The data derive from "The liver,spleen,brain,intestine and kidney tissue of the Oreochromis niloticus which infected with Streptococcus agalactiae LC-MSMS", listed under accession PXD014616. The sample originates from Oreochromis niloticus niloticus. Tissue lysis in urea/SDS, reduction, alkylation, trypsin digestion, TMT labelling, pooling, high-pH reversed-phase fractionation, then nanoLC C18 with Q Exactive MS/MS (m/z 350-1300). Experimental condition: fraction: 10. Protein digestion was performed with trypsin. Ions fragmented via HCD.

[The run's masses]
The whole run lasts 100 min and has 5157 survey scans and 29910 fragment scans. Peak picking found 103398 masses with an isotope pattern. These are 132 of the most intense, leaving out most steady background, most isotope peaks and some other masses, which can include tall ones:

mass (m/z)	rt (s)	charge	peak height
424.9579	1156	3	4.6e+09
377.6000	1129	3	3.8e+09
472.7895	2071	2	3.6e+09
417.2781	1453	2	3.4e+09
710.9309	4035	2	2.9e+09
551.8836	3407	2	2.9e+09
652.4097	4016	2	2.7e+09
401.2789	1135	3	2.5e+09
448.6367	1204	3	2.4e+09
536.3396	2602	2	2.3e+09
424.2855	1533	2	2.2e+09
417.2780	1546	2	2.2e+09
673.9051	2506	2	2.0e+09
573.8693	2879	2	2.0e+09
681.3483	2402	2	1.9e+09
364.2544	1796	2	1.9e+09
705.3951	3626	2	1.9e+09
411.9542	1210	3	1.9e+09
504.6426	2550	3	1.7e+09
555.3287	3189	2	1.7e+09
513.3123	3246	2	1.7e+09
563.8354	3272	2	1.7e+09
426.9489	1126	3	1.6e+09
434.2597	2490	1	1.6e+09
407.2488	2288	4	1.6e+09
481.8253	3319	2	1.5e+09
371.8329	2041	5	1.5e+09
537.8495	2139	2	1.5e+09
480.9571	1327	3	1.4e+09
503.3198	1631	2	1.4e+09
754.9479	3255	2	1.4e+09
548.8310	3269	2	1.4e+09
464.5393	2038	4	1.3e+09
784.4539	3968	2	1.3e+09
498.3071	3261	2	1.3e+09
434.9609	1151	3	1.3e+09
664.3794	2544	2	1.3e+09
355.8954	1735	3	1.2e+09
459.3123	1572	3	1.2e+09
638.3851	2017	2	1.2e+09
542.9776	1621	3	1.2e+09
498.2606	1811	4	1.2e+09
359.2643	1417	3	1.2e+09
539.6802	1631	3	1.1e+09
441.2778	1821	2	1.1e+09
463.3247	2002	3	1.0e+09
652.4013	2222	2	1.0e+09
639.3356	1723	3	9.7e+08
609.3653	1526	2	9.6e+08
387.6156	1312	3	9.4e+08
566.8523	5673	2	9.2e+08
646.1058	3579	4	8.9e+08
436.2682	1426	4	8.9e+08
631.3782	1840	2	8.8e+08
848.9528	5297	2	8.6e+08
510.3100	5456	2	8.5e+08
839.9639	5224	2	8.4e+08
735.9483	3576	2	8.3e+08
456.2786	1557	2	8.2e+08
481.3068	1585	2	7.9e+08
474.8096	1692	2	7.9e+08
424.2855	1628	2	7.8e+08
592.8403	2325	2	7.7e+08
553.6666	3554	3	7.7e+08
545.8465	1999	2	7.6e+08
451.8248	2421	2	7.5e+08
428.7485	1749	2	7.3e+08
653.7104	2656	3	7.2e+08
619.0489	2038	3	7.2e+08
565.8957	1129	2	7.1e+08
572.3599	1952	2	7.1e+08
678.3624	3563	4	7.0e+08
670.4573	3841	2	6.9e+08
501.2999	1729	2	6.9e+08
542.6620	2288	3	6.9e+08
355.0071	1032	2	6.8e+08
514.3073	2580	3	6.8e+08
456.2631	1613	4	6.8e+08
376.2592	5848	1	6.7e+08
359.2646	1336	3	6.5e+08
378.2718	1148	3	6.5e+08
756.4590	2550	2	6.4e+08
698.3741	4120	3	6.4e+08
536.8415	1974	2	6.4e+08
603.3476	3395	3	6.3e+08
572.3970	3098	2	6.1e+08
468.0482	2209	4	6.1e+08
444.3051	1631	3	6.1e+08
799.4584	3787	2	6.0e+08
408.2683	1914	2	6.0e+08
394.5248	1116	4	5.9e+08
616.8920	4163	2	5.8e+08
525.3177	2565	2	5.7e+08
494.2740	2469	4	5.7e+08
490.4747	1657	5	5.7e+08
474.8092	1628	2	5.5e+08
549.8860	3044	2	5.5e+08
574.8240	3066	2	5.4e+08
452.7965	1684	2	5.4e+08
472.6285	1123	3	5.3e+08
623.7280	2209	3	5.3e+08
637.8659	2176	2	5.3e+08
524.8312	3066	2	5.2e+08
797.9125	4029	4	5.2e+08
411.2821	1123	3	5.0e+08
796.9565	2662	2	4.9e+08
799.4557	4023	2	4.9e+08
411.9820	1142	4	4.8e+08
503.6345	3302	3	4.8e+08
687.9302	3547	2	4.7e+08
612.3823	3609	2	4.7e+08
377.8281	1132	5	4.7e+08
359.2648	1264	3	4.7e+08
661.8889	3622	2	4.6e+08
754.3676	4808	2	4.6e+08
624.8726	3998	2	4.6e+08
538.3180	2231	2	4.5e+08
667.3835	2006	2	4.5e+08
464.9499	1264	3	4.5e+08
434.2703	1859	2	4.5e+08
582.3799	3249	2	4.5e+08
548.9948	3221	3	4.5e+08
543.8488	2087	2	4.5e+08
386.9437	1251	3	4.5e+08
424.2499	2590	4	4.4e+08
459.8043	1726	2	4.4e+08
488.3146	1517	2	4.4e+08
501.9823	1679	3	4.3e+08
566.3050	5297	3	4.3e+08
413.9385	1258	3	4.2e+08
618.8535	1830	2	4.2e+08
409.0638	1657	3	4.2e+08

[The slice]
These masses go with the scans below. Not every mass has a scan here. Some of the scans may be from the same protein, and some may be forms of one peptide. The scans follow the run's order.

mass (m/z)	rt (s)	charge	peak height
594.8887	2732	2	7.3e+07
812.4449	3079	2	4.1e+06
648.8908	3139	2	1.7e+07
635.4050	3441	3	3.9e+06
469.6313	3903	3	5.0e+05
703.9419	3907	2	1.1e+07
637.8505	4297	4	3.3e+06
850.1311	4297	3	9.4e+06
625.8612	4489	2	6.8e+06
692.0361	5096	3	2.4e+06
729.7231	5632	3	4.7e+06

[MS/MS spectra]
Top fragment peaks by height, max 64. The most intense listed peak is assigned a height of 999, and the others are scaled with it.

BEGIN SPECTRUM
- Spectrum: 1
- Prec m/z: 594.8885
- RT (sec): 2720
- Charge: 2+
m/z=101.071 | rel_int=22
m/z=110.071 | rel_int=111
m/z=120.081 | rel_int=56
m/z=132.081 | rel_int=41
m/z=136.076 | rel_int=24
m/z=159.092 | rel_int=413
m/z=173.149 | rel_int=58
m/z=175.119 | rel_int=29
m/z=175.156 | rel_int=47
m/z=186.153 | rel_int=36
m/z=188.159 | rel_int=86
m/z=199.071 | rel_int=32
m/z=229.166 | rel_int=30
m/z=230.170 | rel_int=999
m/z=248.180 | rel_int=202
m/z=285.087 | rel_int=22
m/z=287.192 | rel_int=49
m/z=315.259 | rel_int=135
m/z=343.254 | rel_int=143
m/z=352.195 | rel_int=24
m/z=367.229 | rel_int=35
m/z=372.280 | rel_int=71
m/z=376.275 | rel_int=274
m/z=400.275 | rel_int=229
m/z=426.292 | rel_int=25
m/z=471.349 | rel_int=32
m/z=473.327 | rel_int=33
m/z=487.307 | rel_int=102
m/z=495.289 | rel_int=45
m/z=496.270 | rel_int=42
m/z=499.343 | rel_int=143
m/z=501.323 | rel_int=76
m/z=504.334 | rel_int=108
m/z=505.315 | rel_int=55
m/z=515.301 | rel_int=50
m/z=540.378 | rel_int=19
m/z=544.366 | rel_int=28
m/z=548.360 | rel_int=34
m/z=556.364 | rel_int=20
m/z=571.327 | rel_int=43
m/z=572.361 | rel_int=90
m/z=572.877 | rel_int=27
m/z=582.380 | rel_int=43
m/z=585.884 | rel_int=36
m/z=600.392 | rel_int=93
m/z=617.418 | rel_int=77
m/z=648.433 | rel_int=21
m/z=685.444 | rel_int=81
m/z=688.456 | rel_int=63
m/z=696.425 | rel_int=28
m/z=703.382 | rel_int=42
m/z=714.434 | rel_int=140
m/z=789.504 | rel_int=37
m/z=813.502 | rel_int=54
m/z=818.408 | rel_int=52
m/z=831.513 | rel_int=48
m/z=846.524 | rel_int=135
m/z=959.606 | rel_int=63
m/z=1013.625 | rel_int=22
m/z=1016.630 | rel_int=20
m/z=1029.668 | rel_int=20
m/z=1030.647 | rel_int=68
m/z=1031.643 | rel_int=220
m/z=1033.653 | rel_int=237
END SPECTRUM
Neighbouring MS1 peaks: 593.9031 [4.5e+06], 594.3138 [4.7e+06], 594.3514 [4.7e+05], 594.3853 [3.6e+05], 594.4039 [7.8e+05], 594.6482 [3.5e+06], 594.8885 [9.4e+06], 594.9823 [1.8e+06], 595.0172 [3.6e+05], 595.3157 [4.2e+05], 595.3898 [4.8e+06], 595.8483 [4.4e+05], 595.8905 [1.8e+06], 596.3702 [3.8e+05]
Matched peaks: 376.275 y1 +K(tmt); 504.334 y2 +Q; 617.418 y3 +L; 688.456 y4 +A; 789.504 y5 +T; 846.524 y6 +G; 343.254 b1 +(tmt)-L; 400.275 b2 +G; 501.323 b3 +T; 572.361 b4 +A; 685.444 b5 +L; 813.502 b6 +Q; 487.307 y2-NH3; 600.392 y3-NH3; 315.259 a1; 372.280 a2; 473.327 a3; 544.366 a4; 585.884 prec-H2O²⁺; 101.071 imm Q; 230.170 tag ion
Peptide call: (tmt)-LGTALQK(tmt)
Conf.: fair, 70%
Competing matches: (tmt)-IGTALQK(tmt), speculative, 30%
I/L variants: identical fragment masses.
From: Tropomyosin alpha-1 chain (TPM4, I3KQJ0)

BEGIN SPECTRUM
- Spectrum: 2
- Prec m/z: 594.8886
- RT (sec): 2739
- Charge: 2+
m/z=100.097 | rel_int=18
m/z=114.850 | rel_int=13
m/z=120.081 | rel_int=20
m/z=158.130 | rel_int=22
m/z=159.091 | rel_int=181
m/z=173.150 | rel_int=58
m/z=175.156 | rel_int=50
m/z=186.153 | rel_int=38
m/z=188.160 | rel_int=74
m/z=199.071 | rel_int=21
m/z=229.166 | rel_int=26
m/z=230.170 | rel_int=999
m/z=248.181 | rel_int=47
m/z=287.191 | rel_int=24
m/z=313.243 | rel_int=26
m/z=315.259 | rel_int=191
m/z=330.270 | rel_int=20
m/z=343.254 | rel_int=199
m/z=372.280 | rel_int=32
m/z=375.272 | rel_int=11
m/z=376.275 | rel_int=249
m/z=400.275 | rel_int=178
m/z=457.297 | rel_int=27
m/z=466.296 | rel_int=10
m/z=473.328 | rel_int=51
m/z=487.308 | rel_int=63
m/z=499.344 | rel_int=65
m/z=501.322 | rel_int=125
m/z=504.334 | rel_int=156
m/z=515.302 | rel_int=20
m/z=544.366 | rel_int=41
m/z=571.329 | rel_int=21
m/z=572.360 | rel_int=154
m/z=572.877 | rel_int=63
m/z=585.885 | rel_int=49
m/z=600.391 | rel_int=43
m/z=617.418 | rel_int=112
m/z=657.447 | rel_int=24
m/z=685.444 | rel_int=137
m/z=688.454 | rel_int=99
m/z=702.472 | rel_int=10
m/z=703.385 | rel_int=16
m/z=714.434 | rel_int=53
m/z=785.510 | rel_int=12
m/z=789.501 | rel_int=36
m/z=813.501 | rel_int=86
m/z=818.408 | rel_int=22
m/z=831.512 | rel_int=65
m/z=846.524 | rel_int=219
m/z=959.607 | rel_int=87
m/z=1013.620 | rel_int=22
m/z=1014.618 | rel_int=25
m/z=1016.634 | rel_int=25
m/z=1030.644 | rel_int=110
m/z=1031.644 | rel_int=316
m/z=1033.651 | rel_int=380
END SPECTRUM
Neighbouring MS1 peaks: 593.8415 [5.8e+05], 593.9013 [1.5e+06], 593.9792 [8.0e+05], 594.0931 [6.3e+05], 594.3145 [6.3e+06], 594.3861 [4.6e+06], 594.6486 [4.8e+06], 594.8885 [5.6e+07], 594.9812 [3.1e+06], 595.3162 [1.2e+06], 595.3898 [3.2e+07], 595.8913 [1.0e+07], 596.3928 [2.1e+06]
Matched peaks: 376.275 y1 +K(tmt); 504.334 y2 +Q; 617.418 y3 +L; 688.454 y4 +A; 789.501 y5 +T; 846.524 y6 +G; 343.254 b1 +(tmt)-L; 400.275 b2 +G; 501.322 b3 +T; 572.360 b4 +A; 685.444 b5 +L; 813.501 b6 +Q; 487.308 y2-NH3; 600.391 y3-NH3; 315.259 a1; 372.280 a2; 473.328 a3; 544.366 a4; 657.447 a5; 785.510 a6; 585.885 prec-H2O²⁺; 230.170 tag ion
Peptide call: (tmt)-LGTALQK(tmt)
Conf.: fair, 70%
Competing matches: (tmt)-IGTALQK(tmt), speculative, 30%
I/L variants: identical fragment masses.
From: Tropomyosin alpha-1 chain (TPM4, I3KQJ0)

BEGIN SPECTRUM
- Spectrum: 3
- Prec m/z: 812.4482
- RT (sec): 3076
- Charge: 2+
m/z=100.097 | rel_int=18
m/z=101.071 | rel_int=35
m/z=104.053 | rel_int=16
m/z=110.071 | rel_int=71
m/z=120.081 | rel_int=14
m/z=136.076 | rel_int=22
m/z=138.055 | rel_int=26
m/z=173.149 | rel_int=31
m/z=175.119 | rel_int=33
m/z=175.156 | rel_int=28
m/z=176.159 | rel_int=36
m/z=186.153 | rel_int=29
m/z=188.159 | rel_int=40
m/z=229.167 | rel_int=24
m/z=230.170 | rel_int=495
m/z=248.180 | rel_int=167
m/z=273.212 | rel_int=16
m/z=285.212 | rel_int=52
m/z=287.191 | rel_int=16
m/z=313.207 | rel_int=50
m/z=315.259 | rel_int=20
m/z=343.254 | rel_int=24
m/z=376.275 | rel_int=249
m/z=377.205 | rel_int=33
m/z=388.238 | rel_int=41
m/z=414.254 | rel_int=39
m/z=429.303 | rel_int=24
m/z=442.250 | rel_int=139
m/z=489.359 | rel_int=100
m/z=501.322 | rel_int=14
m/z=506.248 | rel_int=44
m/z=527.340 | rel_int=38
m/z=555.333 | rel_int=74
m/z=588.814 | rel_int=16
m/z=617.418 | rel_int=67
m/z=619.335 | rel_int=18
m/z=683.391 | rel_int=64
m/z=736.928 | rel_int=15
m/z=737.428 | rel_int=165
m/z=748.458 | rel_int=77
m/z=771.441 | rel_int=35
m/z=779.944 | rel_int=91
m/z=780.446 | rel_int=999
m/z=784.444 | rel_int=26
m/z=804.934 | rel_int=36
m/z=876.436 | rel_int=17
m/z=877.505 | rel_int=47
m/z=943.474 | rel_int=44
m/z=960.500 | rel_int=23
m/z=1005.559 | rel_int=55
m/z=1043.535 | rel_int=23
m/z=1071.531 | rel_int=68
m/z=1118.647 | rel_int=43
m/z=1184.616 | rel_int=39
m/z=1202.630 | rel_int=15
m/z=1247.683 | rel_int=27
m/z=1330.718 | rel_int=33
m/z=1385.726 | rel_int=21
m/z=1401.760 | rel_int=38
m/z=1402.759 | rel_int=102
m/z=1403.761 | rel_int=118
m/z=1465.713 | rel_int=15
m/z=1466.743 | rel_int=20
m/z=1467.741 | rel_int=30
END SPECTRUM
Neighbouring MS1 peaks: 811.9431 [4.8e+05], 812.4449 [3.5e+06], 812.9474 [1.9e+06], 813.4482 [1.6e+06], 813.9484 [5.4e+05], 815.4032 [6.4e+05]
Matched peaks: 376.275 y1 +K(tmt); 489.359 y2 +L; 617.418 y3 +Q; 748.458 y4 +M; 877.505 y5 +E; 1005.559 y6 +Q; 1118.647 y7 +I; 1247.683 y8 +E; 377.205 b1 +(tmt)-M(ox); 506.248 b2 +E; 619.335 b3 +I; 876.436 b5 +QE; 442.250 b2-CH4SO; 555.333 b3-CH4SO; 683.391 b4-CH4SO; 943.474 b6-CH4SO; 1071.531 b7-CH4SO; 1184.616 b8-CH4SO; 780.446 prec-CH4SO²⁺; 101.071 imm Q; 104.053 imm M; 230.170 tag ion
Peptide call: (tmt)-M(ox)EIQEMQLK(tmt)
Conf.: firm, 99%
From: Tropomyosin alpha-1 chain (TPM4, I3KQJ0)

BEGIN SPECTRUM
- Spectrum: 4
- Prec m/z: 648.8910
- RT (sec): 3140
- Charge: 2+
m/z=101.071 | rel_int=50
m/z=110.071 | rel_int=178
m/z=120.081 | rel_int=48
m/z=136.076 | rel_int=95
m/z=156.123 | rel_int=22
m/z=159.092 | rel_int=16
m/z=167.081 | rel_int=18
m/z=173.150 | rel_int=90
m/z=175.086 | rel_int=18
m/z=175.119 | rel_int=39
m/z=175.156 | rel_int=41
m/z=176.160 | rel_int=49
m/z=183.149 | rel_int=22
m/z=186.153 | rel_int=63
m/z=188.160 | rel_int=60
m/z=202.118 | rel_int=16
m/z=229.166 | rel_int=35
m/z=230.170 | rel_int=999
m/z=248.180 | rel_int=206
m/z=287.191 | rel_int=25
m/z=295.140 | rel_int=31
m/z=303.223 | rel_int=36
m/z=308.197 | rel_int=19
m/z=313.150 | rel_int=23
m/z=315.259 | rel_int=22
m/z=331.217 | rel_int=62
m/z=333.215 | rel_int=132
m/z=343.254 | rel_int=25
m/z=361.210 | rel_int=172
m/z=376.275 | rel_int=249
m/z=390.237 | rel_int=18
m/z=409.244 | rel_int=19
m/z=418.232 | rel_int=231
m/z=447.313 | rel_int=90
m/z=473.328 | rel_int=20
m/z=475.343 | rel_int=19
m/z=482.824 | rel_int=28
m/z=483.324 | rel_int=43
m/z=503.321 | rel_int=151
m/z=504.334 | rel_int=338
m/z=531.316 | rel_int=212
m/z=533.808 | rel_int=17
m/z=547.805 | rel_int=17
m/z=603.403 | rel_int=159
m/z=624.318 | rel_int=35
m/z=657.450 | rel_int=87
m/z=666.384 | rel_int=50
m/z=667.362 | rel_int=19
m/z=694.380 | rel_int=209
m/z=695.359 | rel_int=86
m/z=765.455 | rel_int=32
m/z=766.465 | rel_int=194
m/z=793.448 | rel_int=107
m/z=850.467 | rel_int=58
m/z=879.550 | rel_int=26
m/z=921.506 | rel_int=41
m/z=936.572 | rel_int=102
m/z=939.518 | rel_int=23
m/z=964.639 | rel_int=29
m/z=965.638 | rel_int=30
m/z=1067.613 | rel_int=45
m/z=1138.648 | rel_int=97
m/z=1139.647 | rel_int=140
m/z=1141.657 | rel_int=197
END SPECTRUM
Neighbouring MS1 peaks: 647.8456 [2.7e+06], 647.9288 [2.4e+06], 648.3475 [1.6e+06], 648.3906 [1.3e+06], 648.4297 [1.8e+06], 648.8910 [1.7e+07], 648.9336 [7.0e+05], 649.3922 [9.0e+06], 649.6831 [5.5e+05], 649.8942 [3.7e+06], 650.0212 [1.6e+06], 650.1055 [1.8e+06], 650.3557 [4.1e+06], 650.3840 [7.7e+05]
Matched peaks: 376.275 y1 +K(tmt); 447.313 y2 +A; 504.334 y3 +G; 603.403 y4 +V; 766.465 y5 +Y; 879.550 y6 +I; 936.572 y7 +G; 361.210 b1 +(tmt)-M; 418.232 b2 +G; 531.316 b3 +I; 694.380 b4 +Y; 793.448 b5 +V; 850.467 b6 +G; 921.506 b7 +A; 333.215 a1; 390.237 a2; 503.321 a3; 666.384 a4; 765.455 a5; 136.076 imm Y; 230.170 tag ion
Peptide call: (tmt)-MGIYVGAK(tmt)
Conf.: tentative, 50%
Competing matches: (tmt)-MGLYVGAK(tmt), tentative, 50%
I/L variants: identical fragment masses.
From: ATP-dependent 6-phosphofructokinase (PFKL, A0A669CFD0)

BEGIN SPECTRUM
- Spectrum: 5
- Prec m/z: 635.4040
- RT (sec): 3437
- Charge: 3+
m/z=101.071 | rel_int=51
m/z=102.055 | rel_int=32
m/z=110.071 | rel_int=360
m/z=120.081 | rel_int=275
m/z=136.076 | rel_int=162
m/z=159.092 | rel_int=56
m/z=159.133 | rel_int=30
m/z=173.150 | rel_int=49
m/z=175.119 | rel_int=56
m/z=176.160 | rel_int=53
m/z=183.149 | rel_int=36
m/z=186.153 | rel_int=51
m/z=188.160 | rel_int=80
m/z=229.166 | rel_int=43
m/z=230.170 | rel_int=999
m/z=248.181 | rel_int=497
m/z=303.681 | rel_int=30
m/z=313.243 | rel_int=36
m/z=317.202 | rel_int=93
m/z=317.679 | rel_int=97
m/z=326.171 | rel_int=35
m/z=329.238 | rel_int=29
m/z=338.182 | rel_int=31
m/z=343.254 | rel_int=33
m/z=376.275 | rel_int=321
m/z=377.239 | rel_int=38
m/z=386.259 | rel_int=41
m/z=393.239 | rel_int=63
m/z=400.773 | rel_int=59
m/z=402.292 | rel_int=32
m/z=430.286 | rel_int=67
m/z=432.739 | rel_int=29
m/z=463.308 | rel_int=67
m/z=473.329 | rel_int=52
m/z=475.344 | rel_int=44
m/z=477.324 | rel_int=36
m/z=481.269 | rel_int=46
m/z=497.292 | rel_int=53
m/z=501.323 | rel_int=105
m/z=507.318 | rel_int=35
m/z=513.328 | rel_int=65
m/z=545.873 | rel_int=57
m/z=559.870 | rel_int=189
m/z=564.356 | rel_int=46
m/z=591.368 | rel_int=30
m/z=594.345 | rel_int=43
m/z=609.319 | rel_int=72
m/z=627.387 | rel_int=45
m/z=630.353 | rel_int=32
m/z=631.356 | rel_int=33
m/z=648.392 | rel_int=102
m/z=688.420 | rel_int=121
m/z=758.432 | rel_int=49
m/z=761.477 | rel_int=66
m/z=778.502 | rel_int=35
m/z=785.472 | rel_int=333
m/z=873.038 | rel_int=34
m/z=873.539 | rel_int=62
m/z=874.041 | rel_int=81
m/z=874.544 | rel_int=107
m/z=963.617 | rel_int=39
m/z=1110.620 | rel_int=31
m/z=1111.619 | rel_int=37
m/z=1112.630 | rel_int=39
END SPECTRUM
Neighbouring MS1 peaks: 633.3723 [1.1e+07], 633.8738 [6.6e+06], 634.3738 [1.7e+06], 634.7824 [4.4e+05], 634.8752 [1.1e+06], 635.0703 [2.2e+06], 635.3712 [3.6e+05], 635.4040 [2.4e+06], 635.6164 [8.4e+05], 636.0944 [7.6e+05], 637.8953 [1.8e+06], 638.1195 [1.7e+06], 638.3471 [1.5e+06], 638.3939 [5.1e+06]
Matched peaks: 376.275 y1 +K(tmt); 463.308 y2 +S; 591.368 y3 +Q; 688.420 y4 +P; 785.472 y5 +P; 393.239 y5²⁺; 317.202 b1 +(tmt)-S; 430.286 b2 +L; 501.323 b3 +A; 648.392 b4 +F; 761.477 b5 +L; 559.870 b6²⁺ +K(tmt); 402.292 a2; 473.329 a3; 101.071 imm Q; 120.081 imm F; 230.170 tag ion
Peptide call: (tmt)-SLAFLK(tmt)PPQSK(tmt) via the M+1 peak
Conf.: firm, 99%
From: ATP-dependent 6-phosphofructokinase (PFKL, A0A669CFD0)

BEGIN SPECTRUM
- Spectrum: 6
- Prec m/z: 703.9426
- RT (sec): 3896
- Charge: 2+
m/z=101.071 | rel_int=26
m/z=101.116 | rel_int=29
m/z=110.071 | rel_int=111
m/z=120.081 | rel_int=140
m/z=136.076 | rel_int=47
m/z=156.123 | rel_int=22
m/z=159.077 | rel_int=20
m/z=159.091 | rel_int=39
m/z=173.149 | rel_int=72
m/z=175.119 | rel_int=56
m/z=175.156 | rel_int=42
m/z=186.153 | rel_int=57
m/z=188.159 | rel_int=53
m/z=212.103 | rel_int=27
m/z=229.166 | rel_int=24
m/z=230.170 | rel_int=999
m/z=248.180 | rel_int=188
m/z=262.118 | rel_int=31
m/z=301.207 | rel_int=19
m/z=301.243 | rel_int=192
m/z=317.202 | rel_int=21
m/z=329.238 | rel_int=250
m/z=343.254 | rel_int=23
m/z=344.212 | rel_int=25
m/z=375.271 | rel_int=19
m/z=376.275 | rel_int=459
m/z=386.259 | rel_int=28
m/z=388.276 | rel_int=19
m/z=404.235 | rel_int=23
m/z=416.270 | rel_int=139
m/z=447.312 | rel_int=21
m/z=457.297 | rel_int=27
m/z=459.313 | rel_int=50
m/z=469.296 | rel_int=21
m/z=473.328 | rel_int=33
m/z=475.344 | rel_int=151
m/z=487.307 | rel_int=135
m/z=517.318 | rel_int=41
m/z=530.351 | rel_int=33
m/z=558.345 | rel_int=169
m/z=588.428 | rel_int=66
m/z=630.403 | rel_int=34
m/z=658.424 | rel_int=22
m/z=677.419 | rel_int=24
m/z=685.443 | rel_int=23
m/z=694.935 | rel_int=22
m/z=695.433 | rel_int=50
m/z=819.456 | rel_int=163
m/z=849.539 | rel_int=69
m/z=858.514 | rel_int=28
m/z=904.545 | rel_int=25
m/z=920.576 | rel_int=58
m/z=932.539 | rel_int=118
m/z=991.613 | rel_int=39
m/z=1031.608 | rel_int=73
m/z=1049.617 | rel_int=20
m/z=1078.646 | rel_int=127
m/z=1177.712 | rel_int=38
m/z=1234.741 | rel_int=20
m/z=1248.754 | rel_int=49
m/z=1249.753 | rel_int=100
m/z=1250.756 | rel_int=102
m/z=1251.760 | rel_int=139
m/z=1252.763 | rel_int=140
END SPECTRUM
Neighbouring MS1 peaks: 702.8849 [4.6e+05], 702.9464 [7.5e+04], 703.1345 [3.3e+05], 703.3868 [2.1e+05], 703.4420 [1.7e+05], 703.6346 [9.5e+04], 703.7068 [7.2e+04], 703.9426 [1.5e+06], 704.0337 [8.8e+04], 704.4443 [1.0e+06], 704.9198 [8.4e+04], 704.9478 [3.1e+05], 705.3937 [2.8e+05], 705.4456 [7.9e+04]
Matched peaks: 376.275 y1 +K(tmt); 475.344 y2 +V; 588.428 y3 +L; 849.539 y5 +FN; 920.576 y6 +A; 991.613 y7 +A; 1078.646 y8 +S; 329.238 b1 +(tmt)-V; 416.270 b2 +S; 487.307 b3 +A; 558.345 b4 +A; 819.456 b6 +FN; 932.539 b7 +L; 1031.608 b8 +V; 685.443 y4-NH3; 469.296 b3-H2O; 301.243 a1; 388.276 a2; 459.313 a3; 530.351 a4; 904.545 a7; 694.935 prec-H2O²⁺; 695.433 prec-NH3²⁺; 159.077 int. SA; 262.118 int. FN; 120.081 imm F; 230.170 tag ion
Peptide call: (tmt)-VSAAFNLVK(tmt)
Conf.: firm, 99%
From: ATP-dependent 6-phosphofructokinase (PFKL, A0A669CFD0)

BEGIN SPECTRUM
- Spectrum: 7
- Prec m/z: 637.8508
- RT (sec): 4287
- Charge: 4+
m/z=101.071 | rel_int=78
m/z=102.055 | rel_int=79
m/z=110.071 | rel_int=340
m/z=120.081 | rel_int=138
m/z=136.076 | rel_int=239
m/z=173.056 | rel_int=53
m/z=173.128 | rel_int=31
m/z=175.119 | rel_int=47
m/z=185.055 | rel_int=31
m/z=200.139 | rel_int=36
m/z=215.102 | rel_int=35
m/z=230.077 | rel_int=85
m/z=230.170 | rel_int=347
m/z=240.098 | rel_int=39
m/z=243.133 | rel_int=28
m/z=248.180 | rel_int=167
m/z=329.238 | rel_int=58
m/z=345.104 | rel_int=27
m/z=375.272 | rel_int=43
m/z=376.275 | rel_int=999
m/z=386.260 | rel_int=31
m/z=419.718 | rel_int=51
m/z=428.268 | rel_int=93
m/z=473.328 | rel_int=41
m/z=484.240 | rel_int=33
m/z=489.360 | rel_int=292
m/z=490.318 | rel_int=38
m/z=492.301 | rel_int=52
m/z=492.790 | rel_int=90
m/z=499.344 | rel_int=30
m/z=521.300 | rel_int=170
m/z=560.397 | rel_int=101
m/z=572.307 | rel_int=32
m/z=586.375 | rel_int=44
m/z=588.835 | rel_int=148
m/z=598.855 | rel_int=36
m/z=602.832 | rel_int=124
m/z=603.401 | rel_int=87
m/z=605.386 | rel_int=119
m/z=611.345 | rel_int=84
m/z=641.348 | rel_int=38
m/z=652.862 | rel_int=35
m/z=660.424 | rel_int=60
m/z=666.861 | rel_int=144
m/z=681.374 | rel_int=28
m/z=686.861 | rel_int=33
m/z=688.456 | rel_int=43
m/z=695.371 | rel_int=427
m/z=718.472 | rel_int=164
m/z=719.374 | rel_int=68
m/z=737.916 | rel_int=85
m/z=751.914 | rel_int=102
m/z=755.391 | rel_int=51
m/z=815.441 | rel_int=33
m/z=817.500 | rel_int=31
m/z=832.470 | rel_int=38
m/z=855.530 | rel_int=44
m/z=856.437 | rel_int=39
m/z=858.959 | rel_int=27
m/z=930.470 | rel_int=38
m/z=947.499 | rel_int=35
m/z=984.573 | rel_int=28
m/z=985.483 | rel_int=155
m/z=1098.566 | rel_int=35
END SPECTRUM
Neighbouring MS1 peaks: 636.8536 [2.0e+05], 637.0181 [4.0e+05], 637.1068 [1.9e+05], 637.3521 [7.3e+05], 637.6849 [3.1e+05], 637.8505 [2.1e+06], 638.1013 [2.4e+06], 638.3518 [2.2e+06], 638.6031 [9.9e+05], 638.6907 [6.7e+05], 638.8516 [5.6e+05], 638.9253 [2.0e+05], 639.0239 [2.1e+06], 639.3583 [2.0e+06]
Matched peaks: 376.275 y1 +K(tmt); 489.360 y2 +I; 603.401 y3 +N; 832.470 y6 +GGD; 947.499 y7 +D; 329.238 b1 +(tmt)-V; 492.301 b2 +Y; 605.386 b3 +L; 718.472 b4 +I; 855.530 b5 +H; 428.268 b5²⁺; 984.573 b6 +E; 492.790 b6²⁺; 521.300 b7²⁺ +G; 602.832 b8²⁺ +Y; 666.861 b9²⁺ +Q; 695.371 b10²⁺ +G; 751.914 b11²⁺ +L; 858.959 b13²⁺ +VD; 586.375 y3-NH3; 815.441 y6-NH3; 930.470 y7-NH3; 686.861 b10-NH3²⁺; 173.056 int. DG; 215.102 int. VD; 230.077 int. DN; 345.104 int. DGGD; 101.071 imm Q; 102.055 imm E; 110.071 imm H; 136.076 imm Y; 230.170 tag ion
Peptide call: (tmt)-VYLIHEGYQGLVDGGDNIK(tmt)
Conf.: firm, 99%
From: ATP-dependent 6-phosphofructokinase (PFKL, A0A669CFD0)

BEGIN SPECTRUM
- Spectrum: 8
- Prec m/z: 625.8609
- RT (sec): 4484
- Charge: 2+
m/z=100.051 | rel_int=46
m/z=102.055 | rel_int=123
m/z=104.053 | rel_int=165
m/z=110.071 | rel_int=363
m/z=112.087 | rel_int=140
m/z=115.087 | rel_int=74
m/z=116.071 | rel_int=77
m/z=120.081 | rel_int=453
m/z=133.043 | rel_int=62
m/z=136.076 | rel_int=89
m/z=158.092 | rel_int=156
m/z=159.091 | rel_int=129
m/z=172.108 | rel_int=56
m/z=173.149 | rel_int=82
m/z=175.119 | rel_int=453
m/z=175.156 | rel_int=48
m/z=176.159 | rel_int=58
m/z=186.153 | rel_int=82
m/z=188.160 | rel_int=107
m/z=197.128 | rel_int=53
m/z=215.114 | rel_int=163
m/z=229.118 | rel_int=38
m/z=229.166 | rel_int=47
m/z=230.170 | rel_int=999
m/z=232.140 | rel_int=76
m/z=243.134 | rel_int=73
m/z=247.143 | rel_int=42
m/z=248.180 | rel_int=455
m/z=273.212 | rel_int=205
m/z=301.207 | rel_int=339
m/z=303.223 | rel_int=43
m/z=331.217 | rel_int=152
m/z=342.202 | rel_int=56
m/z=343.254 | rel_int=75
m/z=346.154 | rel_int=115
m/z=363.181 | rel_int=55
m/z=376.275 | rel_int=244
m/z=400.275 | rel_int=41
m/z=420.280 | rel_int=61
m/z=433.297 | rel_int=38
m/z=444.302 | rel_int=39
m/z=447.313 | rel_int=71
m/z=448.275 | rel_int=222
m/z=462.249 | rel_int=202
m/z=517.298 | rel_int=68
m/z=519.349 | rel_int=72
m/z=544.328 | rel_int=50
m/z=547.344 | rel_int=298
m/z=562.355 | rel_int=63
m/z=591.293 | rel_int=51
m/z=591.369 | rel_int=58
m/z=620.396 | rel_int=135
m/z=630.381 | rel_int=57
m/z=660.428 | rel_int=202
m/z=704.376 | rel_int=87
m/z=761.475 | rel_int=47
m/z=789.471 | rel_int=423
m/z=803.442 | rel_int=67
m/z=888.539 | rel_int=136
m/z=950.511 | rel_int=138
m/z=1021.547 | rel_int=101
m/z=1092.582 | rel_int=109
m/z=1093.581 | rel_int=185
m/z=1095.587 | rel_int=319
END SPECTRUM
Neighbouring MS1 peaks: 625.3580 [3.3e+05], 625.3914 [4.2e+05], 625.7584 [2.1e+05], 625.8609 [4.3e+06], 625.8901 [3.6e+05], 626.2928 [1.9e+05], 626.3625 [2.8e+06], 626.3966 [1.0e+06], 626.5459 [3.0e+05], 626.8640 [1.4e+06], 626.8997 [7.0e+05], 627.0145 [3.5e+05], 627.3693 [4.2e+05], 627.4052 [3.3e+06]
Matched peaks: 175.119 y1 +R; 232.140 y2 +G; 363.181 y3 +M; 462.249 y4 +V; 591.293 y5 +E; 704.376 y6 +L; 803.442 y7 +V; 950.511 y8 +F; 301.207 b1 +(tmt)-A; 448.275 b2 +F; 547.344 b3 +V; 660.428 b4 +L; 789.471 b5 +E; 888.539 b6 +V; 158.092 y1-NH3; 215.114 y2-NH3; 346.154 y3-NH3; 273.212 a1; 420.280 a2; 519.349 a3; 761.475 a5; 229.118 int. EV; 243.134 int. LE; 247.143 int. FV; 342.202 int. VLE; 102.055 imm E; 104.053 imm M; 112.087 imm R-NH3; 120.081 imm F; 230.170 tag ion
Peptide call: (tmt)-AFVLEVMGR
Conf.: firm, 99%
From: ATP-dependent 6-phosphofructokinase (PFKL, A0A669CFD0)

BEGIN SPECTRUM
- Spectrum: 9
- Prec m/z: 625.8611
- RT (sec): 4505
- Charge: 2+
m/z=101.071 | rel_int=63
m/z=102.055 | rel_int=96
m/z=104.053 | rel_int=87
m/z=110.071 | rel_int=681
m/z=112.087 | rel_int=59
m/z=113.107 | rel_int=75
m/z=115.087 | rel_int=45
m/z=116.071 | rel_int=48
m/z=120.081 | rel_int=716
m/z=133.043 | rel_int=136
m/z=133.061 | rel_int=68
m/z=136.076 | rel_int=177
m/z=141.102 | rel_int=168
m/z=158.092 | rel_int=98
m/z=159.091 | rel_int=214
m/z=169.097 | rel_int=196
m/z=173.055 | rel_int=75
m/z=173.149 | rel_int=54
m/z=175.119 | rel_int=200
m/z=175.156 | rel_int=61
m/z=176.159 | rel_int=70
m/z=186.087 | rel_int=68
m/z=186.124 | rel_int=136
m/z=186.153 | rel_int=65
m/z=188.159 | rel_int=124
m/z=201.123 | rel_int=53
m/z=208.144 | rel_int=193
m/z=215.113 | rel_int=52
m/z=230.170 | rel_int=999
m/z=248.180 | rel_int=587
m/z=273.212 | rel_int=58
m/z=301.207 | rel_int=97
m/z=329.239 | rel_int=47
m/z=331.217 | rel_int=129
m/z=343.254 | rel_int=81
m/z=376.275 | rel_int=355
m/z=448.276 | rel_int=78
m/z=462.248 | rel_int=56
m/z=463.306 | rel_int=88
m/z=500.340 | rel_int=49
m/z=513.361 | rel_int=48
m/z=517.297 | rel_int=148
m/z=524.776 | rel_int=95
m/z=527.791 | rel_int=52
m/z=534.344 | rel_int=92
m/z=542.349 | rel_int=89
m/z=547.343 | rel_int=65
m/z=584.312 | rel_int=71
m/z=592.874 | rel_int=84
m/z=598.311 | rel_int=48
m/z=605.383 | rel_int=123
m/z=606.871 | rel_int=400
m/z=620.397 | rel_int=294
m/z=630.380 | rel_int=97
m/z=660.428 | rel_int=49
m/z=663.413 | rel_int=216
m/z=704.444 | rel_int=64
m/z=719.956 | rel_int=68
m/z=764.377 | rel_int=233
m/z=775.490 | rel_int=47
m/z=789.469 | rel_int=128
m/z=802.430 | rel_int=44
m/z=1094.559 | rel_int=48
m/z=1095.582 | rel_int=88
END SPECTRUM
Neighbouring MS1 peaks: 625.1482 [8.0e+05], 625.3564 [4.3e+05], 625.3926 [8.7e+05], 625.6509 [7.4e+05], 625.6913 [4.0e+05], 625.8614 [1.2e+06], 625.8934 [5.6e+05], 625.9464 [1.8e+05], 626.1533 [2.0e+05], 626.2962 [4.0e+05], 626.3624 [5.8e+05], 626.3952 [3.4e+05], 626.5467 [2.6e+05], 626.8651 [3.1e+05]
Same precursor as scan 8 and at about the same time. Recurring here: that scan's b1, b2, b3, b4, b5, y1 and y4.
Matched peaks: 175.119 y1 +R; 462.248 y4 +VMG; 301.207 b1 +(tmt)-A; 448.276 b2 +F; 547.343 b3 +V; 660.428 b4 +L; 789.469 b5 +E; 158.092 y1-NH3; 215.113 y2-NH3; 273.212 a1; 102.055 imm E; 104.053 imm M; 112.087 imm R-NH3; 120.081 imm F; 230.170 tag ion
Peptide call: (tmt)-AFVLEVMGR
Conf.: firm, 98%
From: ATP-dependent 6-phosphofructokinase (PFKL, A0A669CFD0)

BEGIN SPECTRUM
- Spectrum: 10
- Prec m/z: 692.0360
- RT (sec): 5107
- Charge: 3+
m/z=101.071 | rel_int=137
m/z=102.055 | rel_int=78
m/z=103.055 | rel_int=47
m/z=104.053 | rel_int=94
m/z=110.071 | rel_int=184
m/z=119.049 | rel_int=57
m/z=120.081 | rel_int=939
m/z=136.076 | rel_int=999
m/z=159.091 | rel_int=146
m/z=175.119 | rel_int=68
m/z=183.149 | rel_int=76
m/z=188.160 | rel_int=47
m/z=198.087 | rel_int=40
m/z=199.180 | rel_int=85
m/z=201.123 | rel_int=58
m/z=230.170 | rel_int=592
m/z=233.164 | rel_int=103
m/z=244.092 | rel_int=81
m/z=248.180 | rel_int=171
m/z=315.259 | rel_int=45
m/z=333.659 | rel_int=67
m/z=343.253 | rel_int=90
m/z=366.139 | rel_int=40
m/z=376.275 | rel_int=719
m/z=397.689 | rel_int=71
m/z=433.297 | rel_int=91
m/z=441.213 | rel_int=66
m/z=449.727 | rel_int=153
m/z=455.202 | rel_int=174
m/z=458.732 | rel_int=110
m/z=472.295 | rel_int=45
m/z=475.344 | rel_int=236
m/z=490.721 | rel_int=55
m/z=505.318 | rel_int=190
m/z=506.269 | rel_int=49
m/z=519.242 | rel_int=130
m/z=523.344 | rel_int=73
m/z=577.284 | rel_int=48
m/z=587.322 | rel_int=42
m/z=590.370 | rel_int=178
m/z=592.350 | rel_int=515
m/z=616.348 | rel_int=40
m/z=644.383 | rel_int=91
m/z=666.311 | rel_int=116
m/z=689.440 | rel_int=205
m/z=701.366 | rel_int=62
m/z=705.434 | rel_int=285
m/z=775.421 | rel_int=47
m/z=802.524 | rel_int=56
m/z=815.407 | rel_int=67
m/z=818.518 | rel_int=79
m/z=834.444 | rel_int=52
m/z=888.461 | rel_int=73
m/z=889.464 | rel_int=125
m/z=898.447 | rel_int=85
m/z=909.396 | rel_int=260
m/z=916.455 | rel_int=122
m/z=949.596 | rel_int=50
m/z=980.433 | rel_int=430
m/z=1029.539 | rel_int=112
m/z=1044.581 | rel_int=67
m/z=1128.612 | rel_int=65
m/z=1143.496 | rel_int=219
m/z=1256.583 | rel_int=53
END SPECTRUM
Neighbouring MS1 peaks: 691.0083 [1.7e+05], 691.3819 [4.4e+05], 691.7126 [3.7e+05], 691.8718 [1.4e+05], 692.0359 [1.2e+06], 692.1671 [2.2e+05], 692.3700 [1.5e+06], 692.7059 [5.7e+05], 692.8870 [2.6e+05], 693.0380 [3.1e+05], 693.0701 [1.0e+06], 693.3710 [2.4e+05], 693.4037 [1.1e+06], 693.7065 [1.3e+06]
Matched peaks: 376.275 y1 +K(tmt); 505.318 y2 +E; 592.350 y3 +S; 705.434 y4 +L; 818.518 y5 +L; 519.242 b2 +(tmt)-C(cam)E; 666.311 b3 +F; 909.396 b5 +QD; 980.433 b6 +A; 1143.496 b7 +Y; 1256.583 b8 +L; 834.444 y12-NH3²⁺; 201.123 int. LS; 244.092 int. QD; 101.071 imm Q; 102.055 imm E; 120.081 imm F; 136.076 imm Y; 230.170 tag ion
Peptide call: (tmt)-C(cam)EFQDAYLLLSEK(tmt)
Conf.: firm, 99%
From: 60 kDa heat shock protein, mitochondrial (HSPD1, I3K867)

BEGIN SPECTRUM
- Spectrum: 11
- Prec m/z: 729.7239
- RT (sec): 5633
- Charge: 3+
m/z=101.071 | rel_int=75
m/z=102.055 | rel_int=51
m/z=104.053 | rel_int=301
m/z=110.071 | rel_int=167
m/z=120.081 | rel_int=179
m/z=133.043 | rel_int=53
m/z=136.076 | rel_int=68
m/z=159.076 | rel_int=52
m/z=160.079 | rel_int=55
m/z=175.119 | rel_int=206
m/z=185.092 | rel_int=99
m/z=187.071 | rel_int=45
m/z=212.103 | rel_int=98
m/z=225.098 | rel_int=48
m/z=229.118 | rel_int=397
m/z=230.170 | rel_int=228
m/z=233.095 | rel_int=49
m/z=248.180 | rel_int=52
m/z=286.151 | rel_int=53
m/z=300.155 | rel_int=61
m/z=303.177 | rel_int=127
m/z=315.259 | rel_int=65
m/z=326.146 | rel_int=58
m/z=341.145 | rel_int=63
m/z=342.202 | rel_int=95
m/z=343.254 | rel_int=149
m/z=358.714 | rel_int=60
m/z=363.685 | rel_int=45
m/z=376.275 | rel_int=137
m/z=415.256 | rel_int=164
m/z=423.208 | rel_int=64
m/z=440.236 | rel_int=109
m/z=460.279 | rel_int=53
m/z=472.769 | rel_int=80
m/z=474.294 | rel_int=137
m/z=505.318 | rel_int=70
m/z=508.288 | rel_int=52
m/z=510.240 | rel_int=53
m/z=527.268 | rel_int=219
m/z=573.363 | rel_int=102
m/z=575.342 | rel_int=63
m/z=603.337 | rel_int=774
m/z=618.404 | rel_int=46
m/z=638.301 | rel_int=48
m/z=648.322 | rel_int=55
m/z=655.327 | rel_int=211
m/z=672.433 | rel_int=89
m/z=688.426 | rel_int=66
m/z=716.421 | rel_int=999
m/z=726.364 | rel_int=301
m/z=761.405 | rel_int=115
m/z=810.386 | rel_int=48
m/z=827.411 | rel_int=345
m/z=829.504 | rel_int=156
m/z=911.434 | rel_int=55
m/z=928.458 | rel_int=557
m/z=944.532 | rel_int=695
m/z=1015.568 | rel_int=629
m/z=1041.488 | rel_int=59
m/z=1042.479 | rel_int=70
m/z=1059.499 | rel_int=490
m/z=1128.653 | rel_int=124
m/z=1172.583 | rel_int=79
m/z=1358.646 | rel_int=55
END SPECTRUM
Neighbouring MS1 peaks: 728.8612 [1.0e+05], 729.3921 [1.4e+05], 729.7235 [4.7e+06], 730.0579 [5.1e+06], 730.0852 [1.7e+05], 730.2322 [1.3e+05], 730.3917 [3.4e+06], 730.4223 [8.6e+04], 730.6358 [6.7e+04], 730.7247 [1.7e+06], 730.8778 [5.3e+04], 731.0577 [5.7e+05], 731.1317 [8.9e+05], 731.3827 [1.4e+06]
Matched peaks: 175.119 y1 +R; 303.177 y2 +Q; 440.236 y3 +H; 527.268 y4 +S; 655.327 y5 +Q; 726.364 y6 +A; 363.685 y6²⁺; 827.411 y7 +T; 928.458 y8 +T; 1059.499 y9 +M; 1172.583 y10 +I; 1358.646 y12 +DA; 343.254 b1 +(tmt)-I; 474.294 b2 +M; 603.337 b3 +E; 716.421 b4 +I; 829.504 b5 +I; 944.532 b6 +D; 1015.568 b7 +A; 1128.653 b8 +I; 286.151 y2-NH3; 423.208 y3-NH3; 510.240 y4-NH3; 638.301 y5-NH3; 810.386 y7-NH3; 911.434 y8-NH3; 1041.488 y9-H2O; 1042.479 y9-NH3; 315.259 a1; 575.342 a3; 688.426 a4; 159.076 int. DA-CO; 187.071 int. DA; 225.098 int. SH; 229.118 int. ID; 233.095 int. MT; 300.155 int. IDA; 342.202 int. IID; 101.071 imm Q; 102.055 imm E; 104.053 imm M; 110.071 imm H; 230.170 tag ion
Peptide call: (tmt)-IMEIIDAIMTTAQSHQR
Conf.: firm, 99%
From: ATP-dependent 6-phosphofructokinase (PFKL, A0A669CFD0)

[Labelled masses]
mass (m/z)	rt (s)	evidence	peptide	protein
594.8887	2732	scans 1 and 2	(tmt)-LGTALQK(tmt) (I or L uncertain)	TPM4
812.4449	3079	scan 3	(tmt)-M(ox)EIQEMQLK(tmt)	TPM4
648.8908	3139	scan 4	(tmt)-MGIYVGAK(tmt) (I or L uncertain)	PFKL
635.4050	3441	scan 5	(tmt)-SLAFLK(tmt)PPQSK(tmt) via the M+1 peak	PFKL
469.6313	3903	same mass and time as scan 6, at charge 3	(tmt)-VSAAFNLVK(tmt)	PFKL
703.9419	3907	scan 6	(tmt)-VSAAFNLVK(tmt)	PFKL
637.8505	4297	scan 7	(tmt)-VYLIHEGYQGLVDGGDNIK(tmt)	PFKL
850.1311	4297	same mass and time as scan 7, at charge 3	(tmt)-VYLIHEGYQGLVDGGDNIK(tmt)	PFKL
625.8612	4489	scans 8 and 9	(tmt)-AFVLEVMGR	PFKL
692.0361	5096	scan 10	(tmt)-C(cam)EFQDAYLLLSEK(tmt)	HSPD1
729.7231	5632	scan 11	(tmt)-IMEIIDAIMTTAQSHQR	PFKL

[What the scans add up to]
- Scans 1, 2 and 3: 2 peptides of Tropomyosin alpha-1 chain (TPM4, I3KQJ0). These scans cover residues 106-112 and 141-149 of its 284 residues.
- Scans 4, 5, 6, 7, 8, 9 and 11: 6 peptides of ATP-dependent 6-phosphofructokinase (PFKL, A0A669CFD0). These scans cover residues 40-66, 99-107, 183-208 and 382-392 of its 799 residues.